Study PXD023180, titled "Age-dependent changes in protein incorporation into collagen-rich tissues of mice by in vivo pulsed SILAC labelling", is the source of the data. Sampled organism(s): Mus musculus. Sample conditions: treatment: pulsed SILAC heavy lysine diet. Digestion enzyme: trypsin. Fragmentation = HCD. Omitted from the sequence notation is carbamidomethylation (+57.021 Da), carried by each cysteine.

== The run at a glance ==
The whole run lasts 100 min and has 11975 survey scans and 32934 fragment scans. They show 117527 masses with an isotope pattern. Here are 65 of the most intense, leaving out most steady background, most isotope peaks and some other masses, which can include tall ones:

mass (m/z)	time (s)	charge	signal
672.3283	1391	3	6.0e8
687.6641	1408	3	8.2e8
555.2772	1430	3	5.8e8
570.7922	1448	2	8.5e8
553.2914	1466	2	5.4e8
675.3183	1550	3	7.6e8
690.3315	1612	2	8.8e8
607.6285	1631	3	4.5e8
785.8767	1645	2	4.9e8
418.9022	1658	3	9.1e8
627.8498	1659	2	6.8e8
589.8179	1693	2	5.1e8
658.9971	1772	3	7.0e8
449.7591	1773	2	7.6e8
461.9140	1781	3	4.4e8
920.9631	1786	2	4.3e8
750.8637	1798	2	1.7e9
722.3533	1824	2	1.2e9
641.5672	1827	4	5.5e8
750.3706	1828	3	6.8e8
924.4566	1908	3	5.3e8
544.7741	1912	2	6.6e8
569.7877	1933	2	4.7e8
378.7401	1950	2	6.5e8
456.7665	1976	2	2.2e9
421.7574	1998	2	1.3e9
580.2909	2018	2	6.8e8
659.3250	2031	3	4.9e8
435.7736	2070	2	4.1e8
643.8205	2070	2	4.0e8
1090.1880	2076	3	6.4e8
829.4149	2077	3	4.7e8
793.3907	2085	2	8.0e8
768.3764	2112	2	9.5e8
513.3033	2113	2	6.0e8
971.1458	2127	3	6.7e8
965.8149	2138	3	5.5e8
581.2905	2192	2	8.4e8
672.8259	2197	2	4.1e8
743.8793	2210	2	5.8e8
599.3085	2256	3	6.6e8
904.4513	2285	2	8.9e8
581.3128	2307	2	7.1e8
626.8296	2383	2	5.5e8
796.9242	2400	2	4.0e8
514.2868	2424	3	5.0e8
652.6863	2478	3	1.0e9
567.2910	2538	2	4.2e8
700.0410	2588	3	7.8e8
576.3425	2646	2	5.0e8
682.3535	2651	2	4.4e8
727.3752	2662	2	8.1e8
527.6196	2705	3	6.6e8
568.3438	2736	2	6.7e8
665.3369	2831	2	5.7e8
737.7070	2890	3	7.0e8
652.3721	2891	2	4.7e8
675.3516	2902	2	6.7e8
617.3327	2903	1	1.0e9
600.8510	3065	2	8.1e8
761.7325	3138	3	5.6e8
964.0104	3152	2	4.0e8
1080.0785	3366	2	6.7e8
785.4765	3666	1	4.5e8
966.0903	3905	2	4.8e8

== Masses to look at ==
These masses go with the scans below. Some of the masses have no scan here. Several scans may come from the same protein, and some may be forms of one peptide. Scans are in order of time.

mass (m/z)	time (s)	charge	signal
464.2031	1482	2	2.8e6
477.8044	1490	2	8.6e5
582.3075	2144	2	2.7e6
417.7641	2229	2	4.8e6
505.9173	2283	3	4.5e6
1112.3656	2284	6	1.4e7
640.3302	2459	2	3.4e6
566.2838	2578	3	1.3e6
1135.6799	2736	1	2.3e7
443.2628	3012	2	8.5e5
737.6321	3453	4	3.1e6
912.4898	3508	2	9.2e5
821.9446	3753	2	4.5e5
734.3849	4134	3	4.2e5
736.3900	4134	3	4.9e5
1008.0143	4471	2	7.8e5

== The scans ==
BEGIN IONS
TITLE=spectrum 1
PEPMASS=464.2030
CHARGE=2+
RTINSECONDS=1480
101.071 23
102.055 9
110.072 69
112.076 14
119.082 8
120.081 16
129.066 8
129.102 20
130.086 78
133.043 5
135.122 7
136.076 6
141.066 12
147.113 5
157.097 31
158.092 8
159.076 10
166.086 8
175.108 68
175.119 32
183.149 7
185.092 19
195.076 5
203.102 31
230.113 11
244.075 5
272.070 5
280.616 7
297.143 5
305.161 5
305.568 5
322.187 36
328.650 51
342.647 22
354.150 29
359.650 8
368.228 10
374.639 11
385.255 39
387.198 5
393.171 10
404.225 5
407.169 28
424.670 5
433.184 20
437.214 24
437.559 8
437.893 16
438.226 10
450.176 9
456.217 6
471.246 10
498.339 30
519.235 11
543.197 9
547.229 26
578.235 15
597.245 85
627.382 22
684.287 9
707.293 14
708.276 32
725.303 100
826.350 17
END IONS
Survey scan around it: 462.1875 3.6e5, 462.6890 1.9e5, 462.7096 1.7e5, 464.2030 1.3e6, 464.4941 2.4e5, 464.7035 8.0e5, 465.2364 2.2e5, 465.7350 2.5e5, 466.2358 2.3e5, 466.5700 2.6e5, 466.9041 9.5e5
Fragment annotation: y1 +R at 175.119, y2 +F at 322.187, y3 +D at 437.214, y5 +CQ at 725.303, y6 +T at 826.350, b2 +TT at 203.102, y1-NH3 at 158.092, y2-NH3 at 305.161, y5-H2O at 707.293, y5-NH3 at 708.276, y5-H2O++ at 354.150, b2-H2O at 185.092, a2 at 175.108, immonium Q at 101.071, immonium F at 120.081, immonium C(cam) at 133.043
Potential peptides:
  TTCQDFR, moderate
  TTQCDFR, very low
The peaks leave doubt about the order of one residue pair.

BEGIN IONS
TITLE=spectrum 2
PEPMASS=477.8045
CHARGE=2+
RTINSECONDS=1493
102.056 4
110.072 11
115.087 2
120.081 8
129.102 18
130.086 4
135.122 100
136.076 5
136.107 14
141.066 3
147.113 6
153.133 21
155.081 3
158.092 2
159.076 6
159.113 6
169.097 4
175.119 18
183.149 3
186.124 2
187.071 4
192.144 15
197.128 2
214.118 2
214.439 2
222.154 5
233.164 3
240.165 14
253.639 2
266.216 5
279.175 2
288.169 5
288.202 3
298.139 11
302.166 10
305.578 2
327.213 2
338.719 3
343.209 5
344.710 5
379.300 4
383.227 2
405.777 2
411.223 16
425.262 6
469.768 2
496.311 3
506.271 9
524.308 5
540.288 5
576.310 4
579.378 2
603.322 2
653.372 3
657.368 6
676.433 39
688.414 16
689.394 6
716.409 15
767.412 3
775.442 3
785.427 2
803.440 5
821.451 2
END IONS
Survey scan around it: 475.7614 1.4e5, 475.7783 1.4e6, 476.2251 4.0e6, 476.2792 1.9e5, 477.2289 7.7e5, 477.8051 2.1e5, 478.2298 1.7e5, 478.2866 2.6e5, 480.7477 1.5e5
Fragment annotation: y1 +K(+6) at 153.133, y2 +L at 266.216, y3 +L at 379.300, y5 +AE at 579.378, y6 +P at 676.433, y6++ at 338.719, y7++ +K(+6) at 405.777, b3 +SGK(+6) at 279.175, b6 +PAE at 576.310, b7 +L at 689.394, y1-H2O at 135.122, y1-NH3 at 136.107, internal PAE at 298.139, internal PAEL at 411.223, internal PAELL at 524.308, immonium E at 102.056
Potential peptides:
  SGK(+6)PAELLK(+6), very high

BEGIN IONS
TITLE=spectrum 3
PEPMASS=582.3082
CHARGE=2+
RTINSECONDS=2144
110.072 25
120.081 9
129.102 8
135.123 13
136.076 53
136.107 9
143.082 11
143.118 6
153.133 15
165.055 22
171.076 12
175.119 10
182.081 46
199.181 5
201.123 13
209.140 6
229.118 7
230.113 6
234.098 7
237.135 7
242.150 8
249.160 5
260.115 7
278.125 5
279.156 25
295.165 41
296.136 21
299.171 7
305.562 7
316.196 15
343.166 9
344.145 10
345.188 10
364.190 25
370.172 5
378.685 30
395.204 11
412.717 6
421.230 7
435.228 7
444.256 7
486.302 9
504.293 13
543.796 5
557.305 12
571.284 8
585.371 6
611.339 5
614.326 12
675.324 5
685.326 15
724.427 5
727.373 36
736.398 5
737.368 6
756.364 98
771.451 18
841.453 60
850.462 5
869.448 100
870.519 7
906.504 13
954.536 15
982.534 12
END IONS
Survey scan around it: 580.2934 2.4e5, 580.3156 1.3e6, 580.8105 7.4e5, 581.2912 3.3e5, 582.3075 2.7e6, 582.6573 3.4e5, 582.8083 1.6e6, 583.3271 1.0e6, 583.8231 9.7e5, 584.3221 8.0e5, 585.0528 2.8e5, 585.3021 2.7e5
Fragment annotation: y1 +Y at 182.081, y2 +I at 295.165, b3 +TSR at 345.188, b5 +PE at 571.284, b6 +N at 685.326, b6++ at 343.166, b7 +A at 756.364, b7++ at 378.685, b8 +I at 869.448, b8++ at 435.228, b9 +I at 982.534, b2-H2O at 171.076, b7-NH3++ at 370.172, a8 at 841.453, a9 at 954.536, internal NAI at 299.171, immonium Y at 136.076
Potential peptides:
  TSRPENAIIY, very high

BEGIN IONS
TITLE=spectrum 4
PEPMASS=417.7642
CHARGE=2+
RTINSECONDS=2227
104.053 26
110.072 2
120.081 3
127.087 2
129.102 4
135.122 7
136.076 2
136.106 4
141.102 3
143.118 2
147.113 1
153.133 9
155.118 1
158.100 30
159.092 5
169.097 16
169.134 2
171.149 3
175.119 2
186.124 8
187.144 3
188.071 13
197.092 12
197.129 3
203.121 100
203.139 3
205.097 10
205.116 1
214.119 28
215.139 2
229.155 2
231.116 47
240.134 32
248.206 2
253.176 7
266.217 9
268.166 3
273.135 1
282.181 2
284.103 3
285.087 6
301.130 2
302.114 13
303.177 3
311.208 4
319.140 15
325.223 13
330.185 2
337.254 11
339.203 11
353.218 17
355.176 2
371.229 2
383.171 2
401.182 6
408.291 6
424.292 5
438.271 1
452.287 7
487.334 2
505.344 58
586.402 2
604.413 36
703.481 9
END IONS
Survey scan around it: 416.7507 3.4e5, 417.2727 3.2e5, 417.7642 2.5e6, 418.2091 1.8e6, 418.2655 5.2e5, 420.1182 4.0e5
Fragment annotation: y1 +K(+6) at 153.133, y2 +L at 266.217, y3 +A at 337.254, y4 +A at 408.291, y5 +P at 505.344, y5++ at 253.176, y6 +V at 604.413, y7 +V at 703.481, b2 +MV at 231.116, b3 +V at 330.185, y1-H2O at 135.122, y1-NH3 at 136.106, y2-H2O at 248.206, a2 at 203.121, internal PA-CO at 141.102, internal PA at 169.097, internal VP-CO at 169.134, internal VP at 197.129, internal PAA at 240.134, internal VPA at 268.166, internal VPAA at 339.203, internal PAAL at 353.218, immonium M at 104.053
Potential peptides:
  MVVPAALK(+6), very high

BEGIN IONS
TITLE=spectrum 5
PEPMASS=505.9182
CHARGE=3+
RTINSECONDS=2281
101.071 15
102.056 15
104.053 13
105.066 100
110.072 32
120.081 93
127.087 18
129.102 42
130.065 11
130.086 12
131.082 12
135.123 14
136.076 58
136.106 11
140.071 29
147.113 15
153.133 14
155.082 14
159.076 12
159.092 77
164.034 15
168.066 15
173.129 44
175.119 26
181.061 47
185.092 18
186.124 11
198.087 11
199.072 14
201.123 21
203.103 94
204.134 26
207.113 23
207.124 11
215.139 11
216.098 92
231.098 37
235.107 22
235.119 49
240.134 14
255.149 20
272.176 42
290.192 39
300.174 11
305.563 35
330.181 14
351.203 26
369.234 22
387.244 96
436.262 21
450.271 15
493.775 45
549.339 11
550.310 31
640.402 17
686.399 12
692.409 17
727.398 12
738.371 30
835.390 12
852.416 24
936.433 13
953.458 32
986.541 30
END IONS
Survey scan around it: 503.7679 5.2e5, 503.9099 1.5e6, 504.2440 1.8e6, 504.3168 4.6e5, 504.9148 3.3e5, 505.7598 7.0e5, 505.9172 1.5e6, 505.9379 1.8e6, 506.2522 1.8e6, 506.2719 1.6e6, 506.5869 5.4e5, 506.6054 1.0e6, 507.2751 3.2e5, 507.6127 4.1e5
Fragment annotation: y1 +K(+6) at 153.133, y2 +H at 290.192, y3 +P at 387.244, y4 +Y at 550.310, y6 +GM at 738.371, y7 +N at 852.416, y8 +T at 953.458, b2 +SQ at 216.098, b8 at 835.390, y1-H2O at 135.123, y1-NH3 at 136.106, y3-H2O at 369.234, y8-NH3 at 936.433, b2-H2O at 198.087, b2-NH3 at 199.072, immonium Q at 101.071, immonium M at 104.053, immonium H at 110.072, immonium F at 120.081, immonium Y at 136.076
Potential peptides:
  SQFSLTNGMYPHK(+6), very high

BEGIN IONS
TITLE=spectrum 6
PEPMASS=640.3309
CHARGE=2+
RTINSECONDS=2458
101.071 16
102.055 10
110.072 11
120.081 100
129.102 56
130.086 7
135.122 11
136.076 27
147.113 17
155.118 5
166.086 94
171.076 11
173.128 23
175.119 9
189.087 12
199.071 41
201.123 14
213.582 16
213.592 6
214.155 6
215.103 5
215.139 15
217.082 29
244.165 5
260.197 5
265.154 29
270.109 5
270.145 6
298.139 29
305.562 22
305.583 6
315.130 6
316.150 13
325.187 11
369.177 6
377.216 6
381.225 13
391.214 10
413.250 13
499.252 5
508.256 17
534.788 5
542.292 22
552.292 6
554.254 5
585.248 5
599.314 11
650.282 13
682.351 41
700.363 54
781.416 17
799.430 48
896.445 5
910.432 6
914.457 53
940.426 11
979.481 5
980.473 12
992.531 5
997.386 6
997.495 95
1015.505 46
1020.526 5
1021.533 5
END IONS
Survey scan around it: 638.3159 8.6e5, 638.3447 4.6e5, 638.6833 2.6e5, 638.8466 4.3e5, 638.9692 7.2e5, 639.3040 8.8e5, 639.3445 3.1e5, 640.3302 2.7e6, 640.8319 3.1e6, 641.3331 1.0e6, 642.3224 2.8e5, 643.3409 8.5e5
Fragment annotation: y1 +F at 166.086, y2 +V at 265.154, b4 at 413.250, b5 +E at 542.292, b6 +G at 599.314, b7 +T at 700.363, b8 +V at 799.430, b9 +D at 914.457, b10 +T at 1015.505, b10++ at 508.256, b3-NH3 at 325.187, b7-H2O at 682.351, b8-H2O at 781.416, b8-H2O++ at 391.214, b9-H2O at 896.445, b10-H2O at 997.495, b10-H2O++ at 499.252, internal TV-CO at 173.128, internal DT-CO at 189.087, internal DT-H2O at 199.071, internal TV at 201.123, internal VD at 215.103, internal DT at 217.082, internal TVD-H2O at 298.139, internal NAE at 315.130, internal TVD at 316.150, immonium E at 102.055, immonium F at 120.081
Potential peptides:
  KVNAEGTVDTVF, very high

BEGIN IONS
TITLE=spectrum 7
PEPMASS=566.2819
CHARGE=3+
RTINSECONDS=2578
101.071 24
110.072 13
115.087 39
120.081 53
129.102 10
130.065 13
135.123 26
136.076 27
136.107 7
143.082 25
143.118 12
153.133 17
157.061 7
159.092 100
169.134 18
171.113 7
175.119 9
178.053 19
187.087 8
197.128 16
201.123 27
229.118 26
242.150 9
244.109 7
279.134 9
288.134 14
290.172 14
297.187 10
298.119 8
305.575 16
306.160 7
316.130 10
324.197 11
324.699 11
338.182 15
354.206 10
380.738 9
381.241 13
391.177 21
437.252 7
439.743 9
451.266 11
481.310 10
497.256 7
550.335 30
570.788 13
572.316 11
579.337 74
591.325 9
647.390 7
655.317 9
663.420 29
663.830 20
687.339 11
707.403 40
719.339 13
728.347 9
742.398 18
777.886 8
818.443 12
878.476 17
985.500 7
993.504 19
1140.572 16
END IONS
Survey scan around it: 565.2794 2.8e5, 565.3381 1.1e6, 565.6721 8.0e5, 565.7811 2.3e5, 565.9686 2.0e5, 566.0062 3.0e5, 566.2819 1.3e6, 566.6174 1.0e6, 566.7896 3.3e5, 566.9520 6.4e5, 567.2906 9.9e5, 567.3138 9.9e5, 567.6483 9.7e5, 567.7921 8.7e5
Fragment annotation: y1 +K(+6) at 153.133, y3 +GS at 297.187, y5 +FQ at 572.316, y6 +D at 687.339, y8 +GK(+6) at 878.476, y8++ at 439.743, y9 +D at 993.504, y9++ at 497.256, y10 +F at 1140.572, y10++ at 570.788, y11++ +W at 663.830, y12++ +E at 728.347, y13++ +V at 777.886, b2 +AA at 143.082, b3 +V at 242.150, y1-H2O at 135.123, y1-NH3 at 136.107, y11-NH3++ at 655.317, y12-H2O++ at 719.339, a2 at 115.087, immonium Q at 101.071, immonium F at 120.081, immonium W at 159.092
Potential peptides:
  AAVEWFDGK(+6)DFQGSK(+6), very high

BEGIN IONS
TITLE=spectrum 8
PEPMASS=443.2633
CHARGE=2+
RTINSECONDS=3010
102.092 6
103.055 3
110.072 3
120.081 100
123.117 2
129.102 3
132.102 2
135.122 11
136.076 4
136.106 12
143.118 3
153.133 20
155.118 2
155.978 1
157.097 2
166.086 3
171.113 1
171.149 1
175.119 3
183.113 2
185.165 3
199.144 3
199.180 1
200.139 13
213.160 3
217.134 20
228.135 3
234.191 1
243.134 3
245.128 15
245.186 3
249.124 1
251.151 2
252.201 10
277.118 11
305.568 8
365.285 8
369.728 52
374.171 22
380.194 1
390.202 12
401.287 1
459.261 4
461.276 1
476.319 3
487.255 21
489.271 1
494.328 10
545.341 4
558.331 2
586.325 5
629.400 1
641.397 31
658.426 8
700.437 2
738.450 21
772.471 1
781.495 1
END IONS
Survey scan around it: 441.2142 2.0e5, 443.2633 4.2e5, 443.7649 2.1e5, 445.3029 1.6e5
Fragment annotation: y1 +K(+6) at 153.133, y2 +V at 252.201, y3 +L at 365.285, y4 +E at 494.328, y5 +F at 641.397, y6 +P at 738.450, y6++ at 369.728, b2 +FP at 245.128, y1-H2O at 135.122, y1-NH3 at 136.106, y2-H2O at 234.191, y4-H2O at 476.319, a2 at 217.134, internal LV-CO at 185.165, internal LV at 213.160, internal EL at 243.134, internal FE-CO at 249.124, internal FE at 277.118, internal PFE at 374.171, internal FEL at 390.202, internal PFEL at 487.255, internal FELV at 489.271, internal PFELV at 586.325, immonium F at 120.081
Potential peptides:
  FPFELVK(+6), low
  FPFEIVK(+6), low
The I/L forms fit the peaks equally well.

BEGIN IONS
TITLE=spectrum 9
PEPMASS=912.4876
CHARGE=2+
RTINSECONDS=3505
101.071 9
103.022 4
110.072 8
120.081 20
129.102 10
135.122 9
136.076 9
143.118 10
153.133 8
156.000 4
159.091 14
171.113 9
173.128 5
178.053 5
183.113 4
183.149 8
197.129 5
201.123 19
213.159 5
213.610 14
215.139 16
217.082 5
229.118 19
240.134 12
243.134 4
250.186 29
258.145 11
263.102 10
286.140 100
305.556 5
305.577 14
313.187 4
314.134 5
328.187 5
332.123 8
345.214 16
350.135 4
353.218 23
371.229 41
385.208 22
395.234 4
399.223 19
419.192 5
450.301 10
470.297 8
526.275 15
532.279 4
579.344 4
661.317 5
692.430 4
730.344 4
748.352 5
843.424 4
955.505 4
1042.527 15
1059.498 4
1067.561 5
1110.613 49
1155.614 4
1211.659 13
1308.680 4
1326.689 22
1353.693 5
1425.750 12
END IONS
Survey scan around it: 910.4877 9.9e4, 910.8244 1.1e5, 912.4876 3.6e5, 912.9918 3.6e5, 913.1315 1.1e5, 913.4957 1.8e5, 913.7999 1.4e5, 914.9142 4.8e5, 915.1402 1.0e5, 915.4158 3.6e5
Fragment annotation: y1 +K(+6) at 153.133, y2 +P at 250.186, y4 +SL at 450.301, y5 +E at 579.344, y6 +I at 692.430, y10 at 1110.613, y11 +T at 1211.659, y12 +D at 1326.689, y13 +V at 1425.750, b2 +LD at 229.118, b3 +G at 286.140, b4 +L at 399.223, y1-H2O at 135.122, y12-H2O at 1308.680, a2 at 201.123, a3 at 258.145, a4 at 371.229, internal GL-CO at 143.118, internal GL at 171.113, internal LV at 213.159, internal IE-CO at 215.139, internal DT at 217.082, internal IE at 243.134, internal DTP at 314.134, internal LVD at 328.187, internal DGLV at 385.208, internal PTGY at 419.192, internal PTGYI at 532.279, internal PTGYIE at 661.317, immonium Y at 136.076
Potential peptides:
  LDGLVDTPTGYIESLPK(+6), very high

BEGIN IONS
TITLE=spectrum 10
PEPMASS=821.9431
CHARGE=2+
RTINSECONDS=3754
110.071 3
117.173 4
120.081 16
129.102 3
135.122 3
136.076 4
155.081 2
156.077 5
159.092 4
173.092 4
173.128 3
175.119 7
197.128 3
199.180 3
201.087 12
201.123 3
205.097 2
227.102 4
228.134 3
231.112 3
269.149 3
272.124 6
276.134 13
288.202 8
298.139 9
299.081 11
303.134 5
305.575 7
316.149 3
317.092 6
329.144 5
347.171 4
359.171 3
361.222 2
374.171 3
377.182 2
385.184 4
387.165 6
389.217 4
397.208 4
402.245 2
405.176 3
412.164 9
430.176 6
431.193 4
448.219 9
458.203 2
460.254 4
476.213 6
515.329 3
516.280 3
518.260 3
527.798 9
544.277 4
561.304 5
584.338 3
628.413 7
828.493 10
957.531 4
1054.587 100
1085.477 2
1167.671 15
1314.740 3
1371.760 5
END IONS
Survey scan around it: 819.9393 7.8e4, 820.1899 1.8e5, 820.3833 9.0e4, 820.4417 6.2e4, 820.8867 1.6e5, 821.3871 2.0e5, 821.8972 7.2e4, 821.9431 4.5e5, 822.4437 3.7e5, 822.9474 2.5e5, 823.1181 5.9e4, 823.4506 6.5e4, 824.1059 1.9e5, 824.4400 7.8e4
Fragment annotation: y1 +R at 175.119, y2 +L at 288.202, y3 +N at 402.245, y4 +L at 515.329, y5 +L at 628.413, y7 +AE at 828.493, y8 +E at 957.531, y9 +P at 1054.587, y9++ at 527.798, y10 +L at 1167.671, y10++ at 584.338, y11 +F at 1314.740, y12 +G at 1371.760, b2 +AE at 201.087, b3 +A at 272.124, b4 +G at 329.144, b5 +F at 476.213, b5-H2O at 458.203, a2 at 173.092, a5 at 448.219, internal GF at 205.097, internal PE at 227.102, internal LN at 228.134, internal AGF at 276.134, internal PEA at 298.139, internal AGFL at 389.217, internal EAGF at 405.176, immonium F at 120.081
Potential peptides:
  AEAGFLPEAELLNLR, very high

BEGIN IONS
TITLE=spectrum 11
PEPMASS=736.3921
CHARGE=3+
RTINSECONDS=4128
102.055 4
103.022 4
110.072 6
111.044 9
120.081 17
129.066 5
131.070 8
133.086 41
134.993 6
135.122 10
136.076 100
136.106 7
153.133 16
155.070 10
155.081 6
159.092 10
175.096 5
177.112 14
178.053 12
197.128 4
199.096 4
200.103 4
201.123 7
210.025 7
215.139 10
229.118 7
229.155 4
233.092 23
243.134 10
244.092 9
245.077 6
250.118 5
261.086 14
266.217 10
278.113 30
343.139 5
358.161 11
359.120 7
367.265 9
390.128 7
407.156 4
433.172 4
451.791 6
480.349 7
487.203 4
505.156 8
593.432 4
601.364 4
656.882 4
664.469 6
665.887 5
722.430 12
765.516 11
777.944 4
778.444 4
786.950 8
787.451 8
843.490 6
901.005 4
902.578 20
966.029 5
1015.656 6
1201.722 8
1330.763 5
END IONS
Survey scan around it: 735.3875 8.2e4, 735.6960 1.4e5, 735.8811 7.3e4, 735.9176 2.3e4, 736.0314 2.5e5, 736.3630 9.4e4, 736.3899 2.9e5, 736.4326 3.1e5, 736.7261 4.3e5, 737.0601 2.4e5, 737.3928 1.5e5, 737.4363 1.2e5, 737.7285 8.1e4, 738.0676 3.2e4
Fragment annotation: y1 +K(+6) at 153.133, y2 +L at 266.217, y3 +T at 367.265, y4 +L at 480.349, y5 +I at 593.432, y6 +A at 664.469, y7 +T at 765.516, y8 +H at 902.578, y8++ at 451.791, y9 +I at 1015.656, y11 +DA at 1201.722, y11++ at 601.364, y12 +E at 1330.763, y12++ at 665.887, y13++ +L at 722.430, y14++ +E at 786.950, y15++ +L at 843.490, y16++ +D at 901.005, b2 +YN at 278.113, b3 +E at 407.156, y1-H2O at 135.122, y1-NH3 at 136.106, y12-H2O++ at 656.882, y14-H2O++ at 777.944, b2-NH3 at 261.086, b3-NH3 at 390.128, b4-NH3 at 505.156, a2 at 250.118, internal LT-H2O at 197.128, internal DL-CO at 201.123, internal LT at 215.139, internal DL at 229.118, internal LE at 243.134, internal NE at 244.092, internal ED at 245.077, internal EDL at 358.161, internal NED at 359.120, internal EDLE at 487.203, immonium E at 102.055, immonium H at 110.072, immonium Y at 136.076, y14-H2O++ isotope at 778.444, y14++ isotope at 787.451
Potential peptides:
  YNEDLELEDAIHTAILTLK(+6), very high

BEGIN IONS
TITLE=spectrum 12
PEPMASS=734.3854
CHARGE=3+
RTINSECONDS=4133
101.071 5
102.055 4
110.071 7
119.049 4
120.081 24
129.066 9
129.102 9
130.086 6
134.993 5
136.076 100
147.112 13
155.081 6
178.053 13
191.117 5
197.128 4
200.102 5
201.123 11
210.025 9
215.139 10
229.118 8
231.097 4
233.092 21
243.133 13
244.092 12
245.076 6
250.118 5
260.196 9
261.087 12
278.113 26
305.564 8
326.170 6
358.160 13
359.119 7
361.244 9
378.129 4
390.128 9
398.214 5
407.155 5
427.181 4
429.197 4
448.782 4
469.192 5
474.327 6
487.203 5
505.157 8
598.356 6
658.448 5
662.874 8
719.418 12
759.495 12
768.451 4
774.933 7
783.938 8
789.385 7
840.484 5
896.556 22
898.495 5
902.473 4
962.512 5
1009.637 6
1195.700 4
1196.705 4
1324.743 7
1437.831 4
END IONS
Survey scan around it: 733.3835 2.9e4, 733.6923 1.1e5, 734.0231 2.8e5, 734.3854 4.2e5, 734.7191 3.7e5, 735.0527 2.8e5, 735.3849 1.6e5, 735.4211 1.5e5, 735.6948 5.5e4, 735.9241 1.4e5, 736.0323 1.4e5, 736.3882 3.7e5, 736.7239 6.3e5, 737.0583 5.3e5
Compared with scan 11, this peptide measures about 6.02 Da lighter. Shared peaks include that scan's b2 and b3. Moved by the same mass: scan 11's y1 to 147.112, y2 to 260.196, y3 to 361.244, y4 to 474.327, y6 to 658.448.
Fragment annotation: y1 +K at 147.112, y2 +L at 260.196, y3 +T at 361.244, y4 +L at 474.327, y6 +AI at 658.448, y7 +T at 759.495, y8 +H at 896.556, y8++ at 448.782, y9 +I at 1009.637, y11 +DA at 1195.700, y11++ at 598.356, y12 +E at 1324.743, y12++ at 662.874, y13 +L at 1437.831, y13++ at 719.418, y14++ +E at 783.938, y15++ +L at 840.484, y17++ +ED at 962.512, b2 +YN at 278.113, b3 +E at 407.155, y1-H2O at 129.102, y1-NH3 at 130.086, y14-H2O++ at 774.933, b2-NH3 at 261.087, b3-NH3 at 390.128, b4-NH3 at 505.157, a2 at 250.118, internal LT-H2O at 197.128, internal DL-CO at 201.123, internal LT at 215.139, internal DL at 229.118, internal LE at 243.133, internal NE at 244.092, internal ED at 245.076, internal EDL at 358.160, internal NED at 359.119, internal LEDA at 429.197, internal EDLE at 487.203, immonium E at 102.055, immonium H at 110.071, immonium Y at 136.076, y11 isotope at 1196.705
Potential peptides:
  YNEDLELEDAIHTAILTLK, very high
Likely also present: AGAFDDLTELTYLYLDHNK/3 at m/z 733.69, with b2 at 129.066, b3 at 200.102, y3 at 398.214, y6 at 789.385, y7 at 902.473

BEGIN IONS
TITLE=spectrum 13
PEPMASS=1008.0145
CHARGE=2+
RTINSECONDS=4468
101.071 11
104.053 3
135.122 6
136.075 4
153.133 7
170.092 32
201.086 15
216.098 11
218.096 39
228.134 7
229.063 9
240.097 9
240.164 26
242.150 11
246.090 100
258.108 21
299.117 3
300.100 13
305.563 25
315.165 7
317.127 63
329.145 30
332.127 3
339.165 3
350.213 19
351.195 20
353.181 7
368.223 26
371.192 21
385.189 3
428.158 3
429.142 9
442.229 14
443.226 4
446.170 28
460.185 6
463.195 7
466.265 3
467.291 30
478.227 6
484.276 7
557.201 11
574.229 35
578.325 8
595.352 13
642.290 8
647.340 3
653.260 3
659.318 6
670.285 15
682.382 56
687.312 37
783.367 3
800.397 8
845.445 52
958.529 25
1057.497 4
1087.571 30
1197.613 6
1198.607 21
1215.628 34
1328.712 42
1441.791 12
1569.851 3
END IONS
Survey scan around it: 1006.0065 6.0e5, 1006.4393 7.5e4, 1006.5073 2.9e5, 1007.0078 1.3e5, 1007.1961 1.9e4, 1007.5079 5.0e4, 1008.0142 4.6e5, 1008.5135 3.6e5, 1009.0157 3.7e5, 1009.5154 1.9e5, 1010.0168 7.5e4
Fragment annotation: y1 +K(+6) at 153.133, y2 +S at 240.164, y3 +Q at 368.223, y4 +V at 467.291, y5 +Q at 595.352, y6 +S at 682.382, y7 +Y at 845.445, y8 +I at 958.529, y9 +E at 1087.571, y10 +Q at 1215.628, y11 +I at 1328.712, y12 +I at 1441.791, y13 +Q at 1569.851, b2 +NM at 246.090, b3 +A at 317.127, b4 +E at 446.170, b5 +Q at 574.229, b6 +I at 687.312, b7 +I at 800.397, b9 +QE at 1057.497, y1-H2O at 135.122, y3-H2O at 350.213, y3-NH3 at 351.195, y5-NH3 at 578.325, y10-H2O at 1197.613, y10-NH3 at 1198.607, b2-NH3 at 229.063, b3-H2O at 299.117, b3-NH3 at 300.100, b4-H2O at 428.158, b4-NH3 at 429.142, b5-NH3 at 557.201, b6-NH3 at 670.285, b7-NH3 at 783.367, a2 at 218.096, a6 at 659.318, internal AE at 201.086, internal SQ at 216.098, internal QV at 228.134, internal EQ-H2O at 240.097, internal QI at 242.150, internal EQ at 258.108, internal SQV at 315.165, internal AEQ at 329.145, internal MAE at 332.127, internal EQI-H2O at 353.181, internal EQI at 371.192, internal AEQI at 442.229, internal SQVQ at 443.226, internal MAEQ at 460.185, internal YSQV at 478.227, internal EQII at 484.276, immonium Q at 101.071, immonium M at 104.053, immonium Y at 136.075
Potential peptides:
  NMAEQIIQEIYSQVQSK(+6), very high

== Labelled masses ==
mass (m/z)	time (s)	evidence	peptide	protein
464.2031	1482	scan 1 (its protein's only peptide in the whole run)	TTCQDFR (uncertain)	Kat14, if the peptide is right (rests on one peptide)
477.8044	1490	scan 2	SGK(+6)PAELLK(+6)	Tkt
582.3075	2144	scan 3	TSRPENAIIY	Tkt
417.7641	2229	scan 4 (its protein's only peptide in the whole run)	MVVPAALK(+6)	Rpl13a (rests on one peptide)
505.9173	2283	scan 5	SQFSLTNGMYPHK(+6)	Rpl6
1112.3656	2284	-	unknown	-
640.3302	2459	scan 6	KVNAEGTVDTVF	Ak1
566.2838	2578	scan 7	AAVEWFDGK(+6)DFQGSK(+6)	Ewsr1
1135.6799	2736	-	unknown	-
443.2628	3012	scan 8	FPFELVK(+6) (I or L uncertain)	Dnm1 (or a close relative)
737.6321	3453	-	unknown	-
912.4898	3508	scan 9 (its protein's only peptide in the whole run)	LDGLVDTPTGYIESLPK(+6)	Nap1l1 (rests on one peptide)
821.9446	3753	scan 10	AEAGFLPEAELLNLR	Tkt
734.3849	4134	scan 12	YNEDLELEDAIHTAILTLK	Psma2
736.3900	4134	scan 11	YNEDLELEDAIHTAILTLK(+6)	Psma2
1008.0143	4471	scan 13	NMAEQIIQEIYSQVQSK(+6)	Tkt

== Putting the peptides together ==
- Scans 2, 3, 10 and 13: 4 peptides of Transketolase (Tkt, P40142). These scans cover residues 87-101, 265-281, 472-481 and 595-603 of its 623 residues.